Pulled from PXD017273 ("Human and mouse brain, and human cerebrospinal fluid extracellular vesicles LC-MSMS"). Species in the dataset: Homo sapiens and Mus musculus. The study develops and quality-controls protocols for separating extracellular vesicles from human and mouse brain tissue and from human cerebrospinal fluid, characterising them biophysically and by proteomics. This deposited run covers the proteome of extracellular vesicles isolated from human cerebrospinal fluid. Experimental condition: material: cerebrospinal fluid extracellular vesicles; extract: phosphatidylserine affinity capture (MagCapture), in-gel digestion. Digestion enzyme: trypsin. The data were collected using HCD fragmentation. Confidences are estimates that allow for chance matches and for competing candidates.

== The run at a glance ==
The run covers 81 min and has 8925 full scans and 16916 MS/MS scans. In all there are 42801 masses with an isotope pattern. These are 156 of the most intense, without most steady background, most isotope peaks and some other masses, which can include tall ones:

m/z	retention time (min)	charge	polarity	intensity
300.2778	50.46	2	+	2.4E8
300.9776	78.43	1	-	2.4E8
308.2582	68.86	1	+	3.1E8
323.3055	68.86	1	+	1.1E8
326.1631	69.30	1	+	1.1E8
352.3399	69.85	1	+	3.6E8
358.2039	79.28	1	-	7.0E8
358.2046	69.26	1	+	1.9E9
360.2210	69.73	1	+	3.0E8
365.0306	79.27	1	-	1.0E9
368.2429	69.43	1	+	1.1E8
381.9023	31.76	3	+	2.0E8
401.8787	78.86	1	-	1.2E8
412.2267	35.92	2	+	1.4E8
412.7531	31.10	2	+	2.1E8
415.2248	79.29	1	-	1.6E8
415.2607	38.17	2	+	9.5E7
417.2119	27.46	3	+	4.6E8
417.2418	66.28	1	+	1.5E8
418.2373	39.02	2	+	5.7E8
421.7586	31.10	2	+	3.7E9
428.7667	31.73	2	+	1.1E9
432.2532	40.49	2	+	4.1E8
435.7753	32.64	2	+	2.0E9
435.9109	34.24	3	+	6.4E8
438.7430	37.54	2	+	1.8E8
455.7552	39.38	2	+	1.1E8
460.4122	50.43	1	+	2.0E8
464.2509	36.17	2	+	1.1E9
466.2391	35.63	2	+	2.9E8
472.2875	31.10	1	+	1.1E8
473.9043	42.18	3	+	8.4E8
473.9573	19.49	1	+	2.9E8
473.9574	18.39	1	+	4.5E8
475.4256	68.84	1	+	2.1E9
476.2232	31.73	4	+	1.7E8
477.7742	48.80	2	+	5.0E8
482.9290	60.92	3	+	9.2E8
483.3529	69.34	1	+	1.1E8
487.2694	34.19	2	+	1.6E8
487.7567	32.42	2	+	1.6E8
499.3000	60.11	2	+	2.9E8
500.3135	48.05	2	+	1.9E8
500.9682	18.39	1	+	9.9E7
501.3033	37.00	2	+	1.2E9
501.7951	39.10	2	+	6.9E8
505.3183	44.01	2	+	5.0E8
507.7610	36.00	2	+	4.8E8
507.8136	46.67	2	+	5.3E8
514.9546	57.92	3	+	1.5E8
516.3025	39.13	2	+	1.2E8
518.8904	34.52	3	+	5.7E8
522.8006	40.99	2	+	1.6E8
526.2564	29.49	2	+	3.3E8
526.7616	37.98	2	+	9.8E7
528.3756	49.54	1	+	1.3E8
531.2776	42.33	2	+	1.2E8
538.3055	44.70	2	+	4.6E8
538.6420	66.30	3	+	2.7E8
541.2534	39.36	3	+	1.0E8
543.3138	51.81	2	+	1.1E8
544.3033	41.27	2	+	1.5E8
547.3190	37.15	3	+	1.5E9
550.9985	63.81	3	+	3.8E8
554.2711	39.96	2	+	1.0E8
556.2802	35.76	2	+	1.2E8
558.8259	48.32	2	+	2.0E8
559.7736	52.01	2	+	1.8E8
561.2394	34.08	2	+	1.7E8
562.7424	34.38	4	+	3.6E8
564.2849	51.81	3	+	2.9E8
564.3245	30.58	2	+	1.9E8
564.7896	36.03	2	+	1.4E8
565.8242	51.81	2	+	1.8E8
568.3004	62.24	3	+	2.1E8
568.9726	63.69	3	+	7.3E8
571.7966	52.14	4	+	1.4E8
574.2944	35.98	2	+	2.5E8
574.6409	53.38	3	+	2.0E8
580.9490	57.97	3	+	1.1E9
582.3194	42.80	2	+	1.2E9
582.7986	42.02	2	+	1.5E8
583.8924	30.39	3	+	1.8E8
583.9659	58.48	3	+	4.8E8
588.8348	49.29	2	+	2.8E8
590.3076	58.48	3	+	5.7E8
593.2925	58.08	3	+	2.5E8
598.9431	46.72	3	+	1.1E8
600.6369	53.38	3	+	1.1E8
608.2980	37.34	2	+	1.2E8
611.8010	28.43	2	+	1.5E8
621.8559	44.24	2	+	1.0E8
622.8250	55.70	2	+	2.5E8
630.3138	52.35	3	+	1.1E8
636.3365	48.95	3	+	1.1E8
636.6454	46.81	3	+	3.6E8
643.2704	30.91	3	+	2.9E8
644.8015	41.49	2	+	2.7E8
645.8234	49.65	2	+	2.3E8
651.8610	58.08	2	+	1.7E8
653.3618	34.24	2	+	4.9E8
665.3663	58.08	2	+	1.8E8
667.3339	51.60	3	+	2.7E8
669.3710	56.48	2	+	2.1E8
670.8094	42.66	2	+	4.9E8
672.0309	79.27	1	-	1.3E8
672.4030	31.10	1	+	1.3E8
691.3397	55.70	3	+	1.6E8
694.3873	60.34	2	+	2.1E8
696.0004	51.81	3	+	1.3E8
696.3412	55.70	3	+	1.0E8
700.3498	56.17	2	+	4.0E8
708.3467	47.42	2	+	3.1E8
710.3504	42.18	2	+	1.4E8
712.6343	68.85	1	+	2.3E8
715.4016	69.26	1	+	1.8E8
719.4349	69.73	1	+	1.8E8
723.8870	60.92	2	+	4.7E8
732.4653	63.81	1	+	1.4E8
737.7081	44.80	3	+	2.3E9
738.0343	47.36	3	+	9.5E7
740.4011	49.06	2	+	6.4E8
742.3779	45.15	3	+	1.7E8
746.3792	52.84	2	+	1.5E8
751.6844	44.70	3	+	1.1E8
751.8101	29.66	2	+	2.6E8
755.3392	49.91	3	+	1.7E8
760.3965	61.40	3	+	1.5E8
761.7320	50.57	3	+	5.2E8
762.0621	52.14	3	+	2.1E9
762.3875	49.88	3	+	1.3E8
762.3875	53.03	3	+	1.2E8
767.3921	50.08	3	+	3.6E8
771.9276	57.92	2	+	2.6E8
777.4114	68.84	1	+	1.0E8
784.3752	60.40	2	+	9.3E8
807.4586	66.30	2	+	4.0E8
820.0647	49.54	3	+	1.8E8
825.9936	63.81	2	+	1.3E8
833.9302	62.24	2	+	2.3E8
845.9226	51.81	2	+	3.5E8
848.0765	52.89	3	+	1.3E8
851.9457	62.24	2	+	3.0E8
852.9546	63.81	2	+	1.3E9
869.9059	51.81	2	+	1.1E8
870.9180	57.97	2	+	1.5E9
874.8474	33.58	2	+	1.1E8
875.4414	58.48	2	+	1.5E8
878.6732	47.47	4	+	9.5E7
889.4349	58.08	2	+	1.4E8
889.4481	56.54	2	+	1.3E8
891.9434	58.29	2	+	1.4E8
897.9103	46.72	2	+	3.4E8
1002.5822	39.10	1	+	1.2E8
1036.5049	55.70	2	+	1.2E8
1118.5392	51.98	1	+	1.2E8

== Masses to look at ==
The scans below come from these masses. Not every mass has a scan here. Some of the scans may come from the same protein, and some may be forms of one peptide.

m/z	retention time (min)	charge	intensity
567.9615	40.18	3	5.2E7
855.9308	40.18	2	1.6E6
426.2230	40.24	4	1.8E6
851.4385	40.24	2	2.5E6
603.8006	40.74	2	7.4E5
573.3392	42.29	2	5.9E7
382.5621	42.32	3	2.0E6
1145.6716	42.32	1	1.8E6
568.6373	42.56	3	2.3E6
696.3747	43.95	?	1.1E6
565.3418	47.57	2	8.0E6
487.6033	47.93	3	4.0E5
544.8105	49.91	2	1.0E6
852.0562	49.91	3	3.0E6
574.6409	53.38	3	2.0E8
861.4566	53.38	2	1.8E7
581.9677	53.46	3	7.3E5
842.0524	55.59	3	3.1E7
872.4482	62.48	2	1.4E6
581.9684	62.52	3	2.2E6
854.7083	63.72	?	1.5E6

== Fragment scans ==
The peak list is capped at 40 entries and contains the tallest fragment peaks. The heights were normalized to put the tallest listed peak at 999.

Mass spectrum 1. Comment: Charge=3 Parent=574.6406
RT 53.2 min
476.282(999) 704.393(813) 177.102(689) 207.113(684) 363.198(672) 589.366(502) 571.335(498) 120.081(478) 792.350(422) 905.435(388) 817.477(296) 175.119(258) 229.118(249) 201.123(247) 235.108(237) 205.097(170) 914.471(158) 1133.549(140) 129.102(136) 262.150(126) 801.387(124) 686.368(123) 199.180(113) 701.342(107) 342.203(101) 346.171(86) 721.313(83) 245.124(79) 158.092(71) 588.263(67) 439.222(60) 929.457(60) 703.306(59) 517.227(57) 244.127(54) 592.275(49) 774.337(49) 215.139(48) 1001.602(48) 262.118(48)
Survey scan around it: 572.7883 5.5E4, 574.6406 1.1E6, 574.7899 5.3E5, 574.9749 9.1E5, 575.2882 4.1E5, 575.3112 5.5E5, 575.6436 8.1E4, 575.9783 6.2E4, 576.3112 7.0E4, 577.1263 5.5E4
Fragment matches: 120.081 imm. F; 158.092 y1-17; 175.119 y1; 177.102 a2; 201.123 LD-28 internal; 205.097 b2; 215.139 IT internal; 229.118 LD internal; 244.127 DK internal; 245.124 y2-17; 262.118 b3; 262.150 y2; 342.203 ILD internal; 346.171 y3-17; 363.198 y3; 476.282 y4; 589.366 y5; 592.275 b6; 703.306 b7-18; 704.393 y6; 721.313 b7; 774.337 b8-18; 792.350 b8; 817.477 y7; 905.435 b9; 1001.602 y9; 1133.549 b11
Potential peptides:
- GFGSDKEAILDIITSR - confident
Source protein: Annexin A6 (ANXA6, P08133)

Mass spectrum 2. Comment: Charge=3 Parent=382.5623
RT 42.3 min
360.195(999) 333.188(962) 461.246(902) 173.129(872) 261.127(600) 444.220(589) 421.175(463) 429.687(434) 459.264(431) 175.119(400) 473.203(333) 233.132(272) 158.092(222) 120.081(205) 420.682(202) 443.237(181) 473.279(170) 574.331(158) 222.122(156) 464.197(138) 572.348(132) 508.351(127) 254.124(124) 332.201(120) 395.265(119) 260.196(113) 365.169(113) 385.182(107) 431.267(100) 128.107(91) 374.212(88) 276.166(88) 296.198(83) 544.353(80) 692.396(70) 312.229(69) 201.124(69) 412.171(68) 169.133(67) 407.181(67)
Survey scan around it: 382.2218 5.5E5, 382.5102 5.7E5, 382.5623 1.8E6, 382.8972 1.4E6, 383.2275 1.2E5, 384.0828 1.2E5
Fragment matches: 158.092 y1-17; 175.119 y1; 222.122 y4-18^2; 233.132 a2; 261.127 b2; 276.166 y2; 296.198 b3-64; 312.229 LVV internal; 332.201 a3; 333.188 y3; 360.195 b3; 395.265 b4-64; 431.267 a4; 443.237 y4-18; 444.220 y4-17; 459.264 b4; 461.246 y4; 508.351 b5-64; 544.353 a5; 572.348 b5; 574.331 y5
Potential peptides:
- M[Oxidation]LVVLLQGTR - confident
Source protein: Annexin A6 (ANXA6, P08133)

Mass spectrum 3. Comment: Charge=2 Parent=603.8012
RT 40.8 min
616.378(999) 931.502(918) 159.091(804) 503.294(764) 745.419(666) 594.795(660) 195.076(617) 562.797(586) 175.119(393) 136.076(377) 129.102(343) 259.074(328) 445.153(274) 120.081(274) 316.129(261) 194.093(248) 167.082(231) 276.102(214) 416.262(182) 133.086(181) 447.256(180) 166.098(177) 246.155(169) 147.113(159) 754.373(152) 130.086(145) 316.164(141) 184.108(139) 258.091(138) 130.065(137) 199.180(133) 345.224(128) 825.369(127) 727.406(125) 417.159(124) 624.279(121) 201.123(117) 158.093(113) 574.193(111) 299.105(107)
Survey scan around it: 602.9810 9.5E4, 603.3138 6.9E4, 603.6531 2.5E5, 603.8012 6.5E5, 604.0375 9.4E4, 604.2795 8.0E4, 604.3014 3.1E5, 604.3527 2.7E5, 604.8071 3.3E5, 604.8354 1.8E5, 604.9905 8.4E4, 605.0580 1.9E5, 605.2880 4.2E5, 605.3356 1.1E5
Fragment matches: 158.093 y1-17; 159.091 imm. W; 175.119 y1; 201.123 LS internal; 246.155 y2; 258.091 b2-18; 259.074 b2-17; 276.102 b2; 316.129 WE internal; 345.224 y3; 416.262 y4; 445.153 b3-17; 503.294 y5; 574.193 b4-17; 594.795 p-18^2; 616.378 y6; 727.406 y7-18; 745.419 y7; 931.502 y8
Potential peptides:
- QM[Oxidation]WELSAVAR - confident
Source protein: Annexin A6 (ANXA6, P08133)

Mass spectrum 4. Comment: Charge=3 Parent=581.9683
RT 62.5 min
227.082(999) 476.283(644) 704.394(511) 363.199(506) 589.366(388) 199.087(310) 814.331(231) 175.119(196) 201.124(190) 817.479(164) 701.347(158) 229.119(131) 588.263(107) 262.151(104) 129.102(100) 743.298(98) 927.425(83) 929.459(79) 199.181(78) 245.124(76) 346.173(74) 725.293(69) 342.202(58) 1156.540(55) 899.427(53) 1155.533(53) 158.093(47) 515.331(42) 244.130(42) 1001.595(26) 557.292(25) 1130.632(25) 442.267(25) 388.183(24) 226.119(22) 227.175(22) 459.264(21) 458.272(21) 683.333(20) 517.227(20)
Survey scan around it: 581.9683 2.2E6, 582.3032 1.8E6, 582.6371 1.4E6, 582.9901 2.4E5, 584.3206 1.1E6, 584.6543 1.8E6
Compared with scan 1, this peptide measures about 21.98 Da heavier. Recurring here: that scan's y1, y2, y3, y4, y5, y6, y7 and y9. Moved by the same mass: scan 1's b7 to 743.298, b8 to 814.331, b9 to 927.425, b11 to 1155.533.
Fragment matches: 158.093 y1-17; 175.119 y1; 199.181 IL-28 internal; 201.124 LD-28 internal; 227.175 IL internal; 229.119 LD internal; 245.124 y2-17; 262.151 y2; 342.202 ILD internal; 346.173 y3-17; 363.199 y3; 442.267 KEAI internal; 458.272 y4-18; 476.283 y4; 589.366 y5; 704.394 y6; 725.293 b7-18; 743.298 b7; 814.331 b8; 817.479 y7; 899.427 a9; 927.425 b9; 1001.595 y9; 1130.632 y10; 1155.533 b11; 1156.540 b11 13C
Potential peptides:
- GFGSDKEAILDIITSR plus a sodium ion in place of a proton (+21.982 Da), site not determined - fairly confident
Source protein: Annexin A6 (ANXA6, P08133)

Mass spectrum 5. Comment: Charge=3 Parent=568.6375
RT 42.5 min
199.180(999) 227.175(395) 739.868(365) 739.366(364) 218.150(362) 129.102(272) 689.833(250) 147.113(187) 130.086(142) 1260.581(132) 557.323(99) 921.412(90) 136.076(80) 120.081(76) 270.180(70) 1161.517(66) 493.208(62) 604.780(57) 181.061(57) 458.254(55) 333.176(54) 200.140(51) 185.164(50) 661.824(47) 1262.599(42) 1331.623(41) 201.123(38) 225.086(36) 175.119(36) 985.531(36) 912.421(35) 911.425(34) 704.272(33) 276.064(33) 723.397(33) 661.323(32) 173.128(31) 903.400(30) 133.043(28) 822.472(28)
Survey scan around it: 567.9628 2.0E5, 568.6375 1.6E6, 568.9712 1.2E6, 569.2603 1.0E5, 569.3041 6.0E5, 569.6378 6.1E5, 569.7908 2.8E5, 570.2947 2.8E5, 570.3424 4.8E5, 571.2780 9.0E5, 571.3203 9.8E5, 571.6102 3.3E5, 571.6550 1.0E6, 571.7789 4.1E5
Fragment matches: 129.102 y1-18; 130.086 y1-17; 133.043 imm. C(cam); 136.076 imm. Y; 147.113 y1; 199.180 a2; 200.140 y2-18; 201.123 y2-17; 218.150 y2; 227.175 b2; 270.180 IVG internal; 276.064 C[Carbamidomethyl]D internal; 333.176 y3; 458.254 GLMR internal; 493.208 y4; 604.780 y10^2; 661.323 y11^2; 661.824 y11^2 13C; 689.833 y12^2; 704.272 PPAYC[Carbamidomethyl]D internal; 739.366 y13^2; 739.868 y13^2 13C; 903.400 y8-18; 921.412 y8
Potential peptides:
- LIVGLMRPPAYC[Carbamidomethyl]DAK - confident
Source protein: Annexin A6 (ANXA6, P08133)

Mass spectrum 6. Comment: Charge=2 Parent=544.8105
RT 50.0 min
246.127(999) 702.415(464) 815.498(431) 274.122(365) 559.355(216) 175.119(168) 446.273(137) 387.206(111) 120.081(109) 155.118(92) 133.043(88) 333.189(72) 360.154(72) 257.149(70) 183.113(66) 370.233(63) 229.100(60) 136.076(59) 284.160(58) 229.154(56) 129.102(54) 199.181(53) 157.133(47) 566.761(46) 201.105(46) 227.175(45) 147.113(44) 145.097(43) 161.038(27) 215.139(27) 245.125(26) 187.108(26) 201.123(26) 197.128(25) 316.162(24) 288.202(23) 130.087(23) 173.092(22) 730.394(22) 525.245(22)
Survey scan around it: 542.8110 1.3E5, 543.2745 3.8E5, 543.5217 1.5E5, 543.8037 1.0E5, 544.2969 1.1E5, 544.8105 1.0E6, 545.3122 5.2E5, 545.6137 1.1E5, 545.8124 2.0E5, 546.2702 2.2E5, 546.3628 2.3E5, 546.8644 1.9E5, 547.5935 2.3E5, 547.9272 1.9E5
Fragment matches: 133.043 a1; 175.119 y1; 199.181 LI-28 internal; 227.175 LI internal; 229.154 IE[Methyl]-28 internal; 245.125 y2-17; 246.127 a2; 257.149 IE[Methyl] internal; 274.122 b2; 316.162 y3-17; 333.189 y3; 370.233 LIE[Methyl] internal; 387.206 b3; 446.273 y4; 559.355 y5; 702.415 y6; 815.498 y7
Potential peptides:
- C[Carbamidomethyl]LIE[Methyl]ILASR - fairly confident
Source protein: Annexin A6 (ANXA6, P08133) (or a close relative)

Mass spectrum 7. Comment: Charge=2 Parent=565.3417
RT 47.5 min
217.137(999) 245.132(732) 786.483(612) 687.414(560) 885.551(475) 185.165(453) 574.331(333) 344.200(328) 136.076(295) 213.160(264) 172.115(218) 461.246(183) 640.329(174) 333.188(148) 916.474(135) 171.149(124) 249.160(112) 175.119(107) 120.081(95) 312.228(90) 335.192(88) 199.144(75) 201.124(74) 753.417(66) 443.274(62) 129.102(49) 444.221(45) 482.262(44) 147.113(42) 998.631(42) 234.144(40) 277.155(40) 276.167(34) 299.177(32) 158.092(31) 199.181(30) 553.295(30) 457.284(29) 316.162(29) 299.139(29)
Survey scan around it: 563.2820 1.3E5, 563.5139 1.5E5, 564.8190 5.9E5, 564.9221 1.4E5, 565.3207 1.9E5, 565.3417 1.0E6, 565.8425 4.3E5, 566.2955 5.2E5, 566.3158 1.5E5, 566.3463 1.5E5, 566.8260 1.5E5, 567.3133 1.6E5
Relative to scan 2, this peptide measures about 16.00 Da lighter. Recurring here: that scan's y1, y2, y3, y4 and y5. Moved by the same mass: that scan's b2 to 245.132, b3 to 344.200.
Fragment matches: 158.092 y1-17; 171.149 VV-28 internal; 175.119 y1; 185.165 LV-28 internal; 199.144 VV internal; 213.160 LV internal; 217.137 a2; 245.132 b2; 276.167 y2; 312.228 LVV internal; 316.162 y3-17; 333.188 y3; 344.200 b3; 444.221 y4-17; 461.246 y4; 574.331 y5; 687.414 y6; 786.483 y7; 885.551 y8; 998.631 y9
Potential peptides:
- MLVVLLQGTR - confident
Source protein: Annexin A6 (ANXA6, P08133)

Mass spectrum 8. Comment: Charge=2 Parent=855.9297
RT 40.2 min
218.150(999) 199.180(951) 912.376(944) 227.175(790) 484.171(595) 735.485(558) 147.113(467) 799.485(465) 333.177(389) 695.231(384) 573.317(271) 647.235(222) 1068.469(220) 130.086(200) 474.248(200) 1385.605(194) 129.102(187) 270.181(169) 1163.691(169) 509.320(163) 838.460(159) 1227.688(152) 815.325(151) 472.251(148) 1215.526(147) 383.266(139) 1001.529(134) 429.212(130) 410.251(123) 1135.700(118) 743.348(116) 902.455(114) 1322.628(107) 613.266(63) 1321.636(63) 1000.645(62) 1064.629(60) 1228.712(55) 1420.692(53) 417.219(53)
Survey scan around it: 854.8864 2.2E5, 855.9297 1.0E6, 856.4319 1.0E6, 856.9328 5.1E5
Relative to scan 5, the neutral mass is about 6.95 Da heavier. Shared peaks include scan 5's b2, y1, y2 and y3.
Fragment matches: 129.102 y1-18; 130.086 y1-17; 147.113 y1; 199.180 a2; 218.150 y2; 227.175 b2; 270.181 IVG internal; 333.177 y3; 383.266 b4; 417.219 VGLM[Oxidation] internal; 429.212 PPAY internal; 474.248 GLM[Oxidation]R internal; 484.171 y4; 647.235 y5; 695.231 PPAYC[Trioxidation]D internal; 735.485 b7-64; 799.485 b7; 815.325 y7; 912.376 y8; 1064.629 b10; 1068.469 y9; 1163.691 b11-64; 1227.688 b11; 1420.692 y13-64
Potential peptides:
- LIVGLM[Oxidation]RPPAYC[Trioxidation]DAK - fairly confident
Source protein: Annexin A6 (ANXA6, P08133)

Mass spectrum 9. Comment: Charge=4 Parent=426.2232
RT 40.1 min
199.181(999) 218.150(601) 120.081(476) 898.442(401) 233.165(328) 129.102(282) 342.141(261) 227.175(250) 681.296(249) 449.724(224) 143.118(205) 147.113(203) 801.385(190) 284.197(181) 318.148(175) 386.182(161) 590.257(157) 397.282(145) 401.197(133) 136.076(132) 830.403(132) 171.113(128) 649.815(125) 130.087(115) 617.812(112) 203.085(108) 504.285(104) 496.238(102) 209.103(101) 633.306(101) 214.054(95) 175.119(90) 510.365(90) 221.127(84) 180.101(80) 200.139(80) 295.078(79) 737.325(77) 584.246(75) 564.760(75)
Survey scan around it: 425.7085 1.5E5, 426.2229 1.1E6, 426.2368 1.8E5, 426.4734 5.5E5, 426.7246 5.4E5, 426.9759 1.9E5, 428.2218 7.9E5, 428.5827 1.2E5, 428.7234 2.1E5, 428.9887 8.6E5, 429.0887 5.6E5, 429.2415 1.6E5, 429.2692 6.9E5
Fragment matches: 129.102 y1-18; 130.087 y1-17; 136.076 imm. Y; 143.118 LG-28 internal; 147.113 y1; 171.113 LG internal; 199.181 a2; 200.139 y2-18; 209.103 AH internal; 218.150 y2; 227.175 b2; 284.197 ILG internal; 295.078 M[Oxidation]M[Oxidation] internal; 318.148 GLM[Oxidation] internal; 397.282 b4; 401.197 y7^2; 449.724 y8^2; 496.238 y4; 510.365 b5; 584.246 PAHYD internal; 681.296 PPAHYD internal; 801.385 y7; 898.442 y8
Potential peptides:
- LILGLM[Oxidation]M[Oxidation]PPAHYDAK - confident
Source protein: Annexin A6 (ANXA6, P08133)

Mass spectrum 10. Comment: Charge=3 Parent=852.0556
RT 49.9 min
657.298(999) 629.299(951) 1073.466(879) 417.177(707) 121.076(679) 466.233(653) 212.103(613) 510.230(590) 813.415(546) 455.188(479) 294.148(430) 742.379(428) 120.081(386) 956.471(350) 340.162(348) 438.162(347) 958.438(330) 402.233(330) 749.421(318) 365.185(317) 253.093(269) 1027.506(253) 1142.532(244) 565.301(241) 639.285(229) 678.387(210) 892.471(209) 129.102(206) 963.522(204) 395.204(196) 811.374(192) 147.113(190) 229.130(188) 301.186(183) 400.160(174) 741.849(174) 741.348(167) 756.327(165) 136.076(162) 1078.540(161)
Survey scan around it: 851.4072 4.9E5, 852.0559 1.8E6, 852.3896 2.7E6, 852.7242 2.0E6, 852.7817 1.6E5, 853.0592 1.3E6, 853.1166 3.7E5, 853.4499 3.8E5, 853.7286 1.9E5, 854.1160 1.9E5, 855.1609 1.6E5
Fragment matches: 120.081 imm. F; 129.102 y1-18; 136.076 imm. Y; 147.113 y1; 212.103 PN internal; 253.093 HD internal; 294.148 y2; 301.186 y3-64; 340.162 PNQ internal; 365.185 y3; 395.204 b4; 400.160 HDF internal; 402.233 y4-64; 417.177 DFPG internal; 455.188 DPNQ internal; 466.233 y4; 510.230 b5; 565.301 y5-64; 629.299 y5; 639.285 b6-18; 657.298 b6; 741.348 y13^2; 741.849 y13^2 13C; 742.379 y6; 749.421 y7-64; 811.374 b8; 813.415 y7; 892.471 y8-64; 956.471 y8; 958.438 b9; 1027.506 y9; 1073.466 b10; 1078.540 y10-64; 1142.532 y10
Potential peptides:
- GSIHDFPGFDPNQDAE[Methyl]ALYTAM[Oxidation]K - fairly confident
Source protein: Annexin A6 (ANXA6, P08133)

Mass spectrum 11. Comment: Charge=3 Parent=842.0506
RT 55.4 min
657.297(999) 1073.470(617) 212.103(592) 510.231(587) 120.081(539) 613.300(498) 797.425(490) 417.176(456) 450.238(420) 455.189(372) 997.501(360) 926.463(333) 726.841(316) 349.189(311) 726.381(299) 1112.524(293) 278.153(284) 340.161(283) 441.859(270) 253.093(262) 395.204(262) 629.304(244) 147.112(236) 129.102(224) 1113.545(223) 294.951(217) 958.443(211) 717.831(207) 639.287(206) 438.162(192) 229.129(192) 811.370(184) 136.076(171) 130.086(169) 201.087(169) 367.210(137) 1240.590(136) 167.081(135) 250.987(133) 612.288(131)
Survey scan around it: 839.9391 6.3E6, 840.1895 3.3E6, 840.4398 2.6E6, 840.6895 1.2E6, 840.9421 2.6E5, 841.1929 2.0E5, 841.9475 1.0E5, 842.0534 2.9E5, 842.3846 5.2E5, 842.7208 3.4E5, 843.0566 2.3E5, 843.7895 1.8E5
Relative to scan 10, the neutral mass is about 30.01 Da lighter. Recurring here: scan 10's b4, b5, b6, b8, b9, b10 and y1. Shifted by that mass: scan 10's y8 to 926.463, y9 to 997.501, y10 to 1112.524.
Fragment matches: 120.081 imm. F; 129.102 y1-18; 130.086 y1-17; 136.076 imm. Y; 147.112 y1; 201.087 AE internal; 212.103 PN internal; 253.093 HD internal; 278.153 y2; 340.161 PNQ internal; 349.189 y3; 367.210 a4; 395.204 b4; 417.176 DFPG internal; 450.238 y4; 455.189 DPNQ internal; 510.231 b5; 612.288 y11-17^2; 613.300 y5; 629.304 a6; 639.287 b6-18; 657.297 b6; 717.831 y13-17^2; 726.381 y6; 797.425 y7; 811.370 b8; 926.463 y8; 958.443 b9; 997.501 y9; 1073.470 b10; 1112.524 y10; 1240.590 y11
Potential peptides:
- GSIHDFPGFDPNQDAEALYTAMK - confident
Source protein: Annexin A6 (ANXA6, P08133)

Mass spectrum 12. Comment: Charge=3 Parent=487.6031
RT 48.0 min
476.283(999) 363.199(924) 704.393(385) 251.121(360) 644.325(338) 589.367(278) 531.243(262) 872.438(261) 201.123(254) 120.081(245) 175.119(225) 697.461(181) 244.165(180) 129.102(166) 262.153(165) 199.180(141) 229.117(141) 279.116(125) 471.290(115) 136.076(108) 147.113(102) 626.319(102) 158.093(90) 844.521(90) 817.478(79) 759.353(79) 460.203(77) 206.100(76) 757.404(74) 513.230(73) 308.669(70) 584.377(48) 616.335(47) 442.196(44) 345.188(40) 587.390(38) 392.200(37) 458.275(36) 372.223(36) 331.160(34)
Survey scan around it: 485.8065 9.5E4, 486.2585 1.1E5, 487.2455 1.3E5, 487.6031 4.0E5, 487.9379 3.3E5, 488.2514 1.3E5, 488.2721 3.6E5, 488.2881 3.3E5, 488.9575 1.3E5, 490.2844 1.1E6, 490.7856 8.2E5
Relative to scan 1, the neutral mass is about 261.11 Da lighter. Shared peaks include scan 1's y1, y2, y3, y4, y5, y6 and y7. Moved by the same mass: that scan's b6 to 331.160 (b3 here), b7 to 460.203 (b4 here), b8 to 531.243 (b5 here), b9 to 644.325 (b6 here), b11 to 872.438 (b8 here).
Fragment matches: 158.093 y1-17; 175.119 y1; 201.123 LD-28 internal; 229.117 LD internal; 262.153 y2; 331.160 b3; 345.188 y3-18; 363.199 y3; 442.196 b4-18; 458.275 y4-18; 460.203 b4; 476.283 y4; 513.230 b5-18; 531.243 b5; 589.367 y5; 626.319 b6-18; 644.325 b6; 704.393 y6; 757.404 b7; 817.478 y7; 872.438 b8
Potential peptides:
- SDKEAILDIITSR - confident
Source protein: Annexin A6 (ANXA6, P08133)

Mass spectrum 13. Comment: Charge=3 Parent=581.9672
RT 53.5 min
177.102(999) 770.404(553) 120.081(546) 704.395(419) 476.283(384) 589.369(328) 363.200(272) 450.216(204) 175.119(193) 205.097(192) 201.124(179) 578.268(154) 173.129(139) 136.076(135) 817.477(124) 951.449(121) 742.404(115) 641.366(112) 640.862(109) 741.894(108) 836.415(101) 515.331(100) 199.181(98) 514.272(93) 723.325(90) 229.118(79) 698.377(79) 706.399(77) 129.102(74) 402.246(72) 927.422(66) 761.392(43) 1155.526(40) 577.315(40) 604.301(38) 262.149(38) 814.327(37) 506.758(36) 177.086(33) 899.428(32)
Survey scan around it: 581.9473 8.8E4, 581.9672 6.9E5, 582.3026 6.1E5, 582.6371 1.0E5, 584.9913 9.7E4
The same precursor as scan 4, but 9 min earlier. A modification may sit on another residue here, which would move the fragments between the two sites. The peaks in common include scan 4's b11, y1, y2, y3, y4, y5, y6 and y7.
Fragment matches: 120.081 imm. F; 175.119 y1; 177.102 a2; 201.124 LD-28 internal; 205.097 b2; 229.118 LD internal; 262.149 y2; 363.200 y3; 476.283 y4; 578.268 b11^2; 589.369 y5; 640.862 y11^2; 641.366 y11^2 13C; 698.377 y12^2; 704.395 y6; 741.894 y13^2; 761.392 y14-18^2; 770.404 y14^2; 814.327 b8; 817.477 y7; 899.428 a9; 927.422 b9; 1155.526 b11
Potential peptides:
- GFGSDKEAILDIITSR plus a sodium ion in place of a proton (+21.982 Da), site not determined - fairly confident
Source protein: Annexin A6 (ANXA6, P08133)

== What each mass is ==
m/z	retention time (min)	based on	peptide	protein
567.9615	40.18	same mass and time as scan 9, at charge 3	LILGLM[Oxidation]M[Oxidation]PPAHYDAK	ANXA6
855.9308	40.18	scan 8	LIVGLM[Oxidation]RPPAYC[Trioxidation]DAK	ANXA6
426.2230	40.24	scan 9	LILGLM[Oxidation]M[Oxidation]PPAHYDAK	ANXA6
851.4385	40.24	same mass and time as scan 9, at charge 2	LILGLM[Oxidation]M[Oxidation]PPAHYDAK	ANXA6
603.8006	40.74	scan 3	QM[Oxidation]WELSAVAR	ANXA6
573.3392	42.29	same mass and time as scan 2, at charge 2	M[Oxidation]LVVLLQGTR	ANXA6
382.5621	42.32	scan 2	M[Oxidation]LVVLLQGTR	ANXA6
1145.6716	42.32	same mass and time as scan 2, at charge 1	M[Oxidation]LVVLLQGTR	ANXA6
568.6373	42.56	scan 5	LIVGLMRPPAYC[Carbamidomethyl]DAK	ANXA6
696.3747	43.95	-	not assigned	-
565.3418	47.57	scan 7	MLVVLLQGTR	ANXA6
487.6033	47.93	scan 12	SDKEAILDIITSR	ANXA6
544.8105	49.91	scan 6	C[Carbamidomethyl]LIE[Methyl]ILASR	ANXA6 (or a close relative)
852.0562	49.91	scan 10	GSIHDFPGFDPNQDAE[Methyl]ALYTAM[Oxidation]K	ANXA6
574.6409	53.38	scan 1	GFGSDKEAILDIITSR	ANXA6
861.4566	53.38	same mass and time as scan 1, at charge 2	GFGSDKEAILDIITSR	ANXA6
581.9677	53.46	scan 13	GFGSDKEAILDIITSR with a sodium ion in place of a proton (+21.982 Da); the site is not settled	ANXA6
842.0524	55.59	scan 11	GSIHDFPGFDPNQDAEALYTAMK	ANXA6
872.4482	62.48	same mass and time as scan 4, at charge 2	GFGSDKEAILDIITSR with a sodium ion in place of a proton (+21.982 Da); the site is not settled	ANXA6
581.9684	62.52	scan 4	GFGSDKEAILDIITSR with a sodium ion in place of a proton (+21.982 Da); the site is not settled	ANXA6
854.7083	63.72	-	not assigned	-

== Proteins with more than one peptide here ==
- Scans 1, 2, 3, 4, 5, 6, 7, 8, 9, 10, 11, 12 and 13: 8 peptides of Annexin A6 (ANXA6, P08133). These scans cover residues 12-50, 85-99, 114-122, 157-166, 341-350 and 428-442 of its 673 residues. 1 of the peptides could also come from a close relative.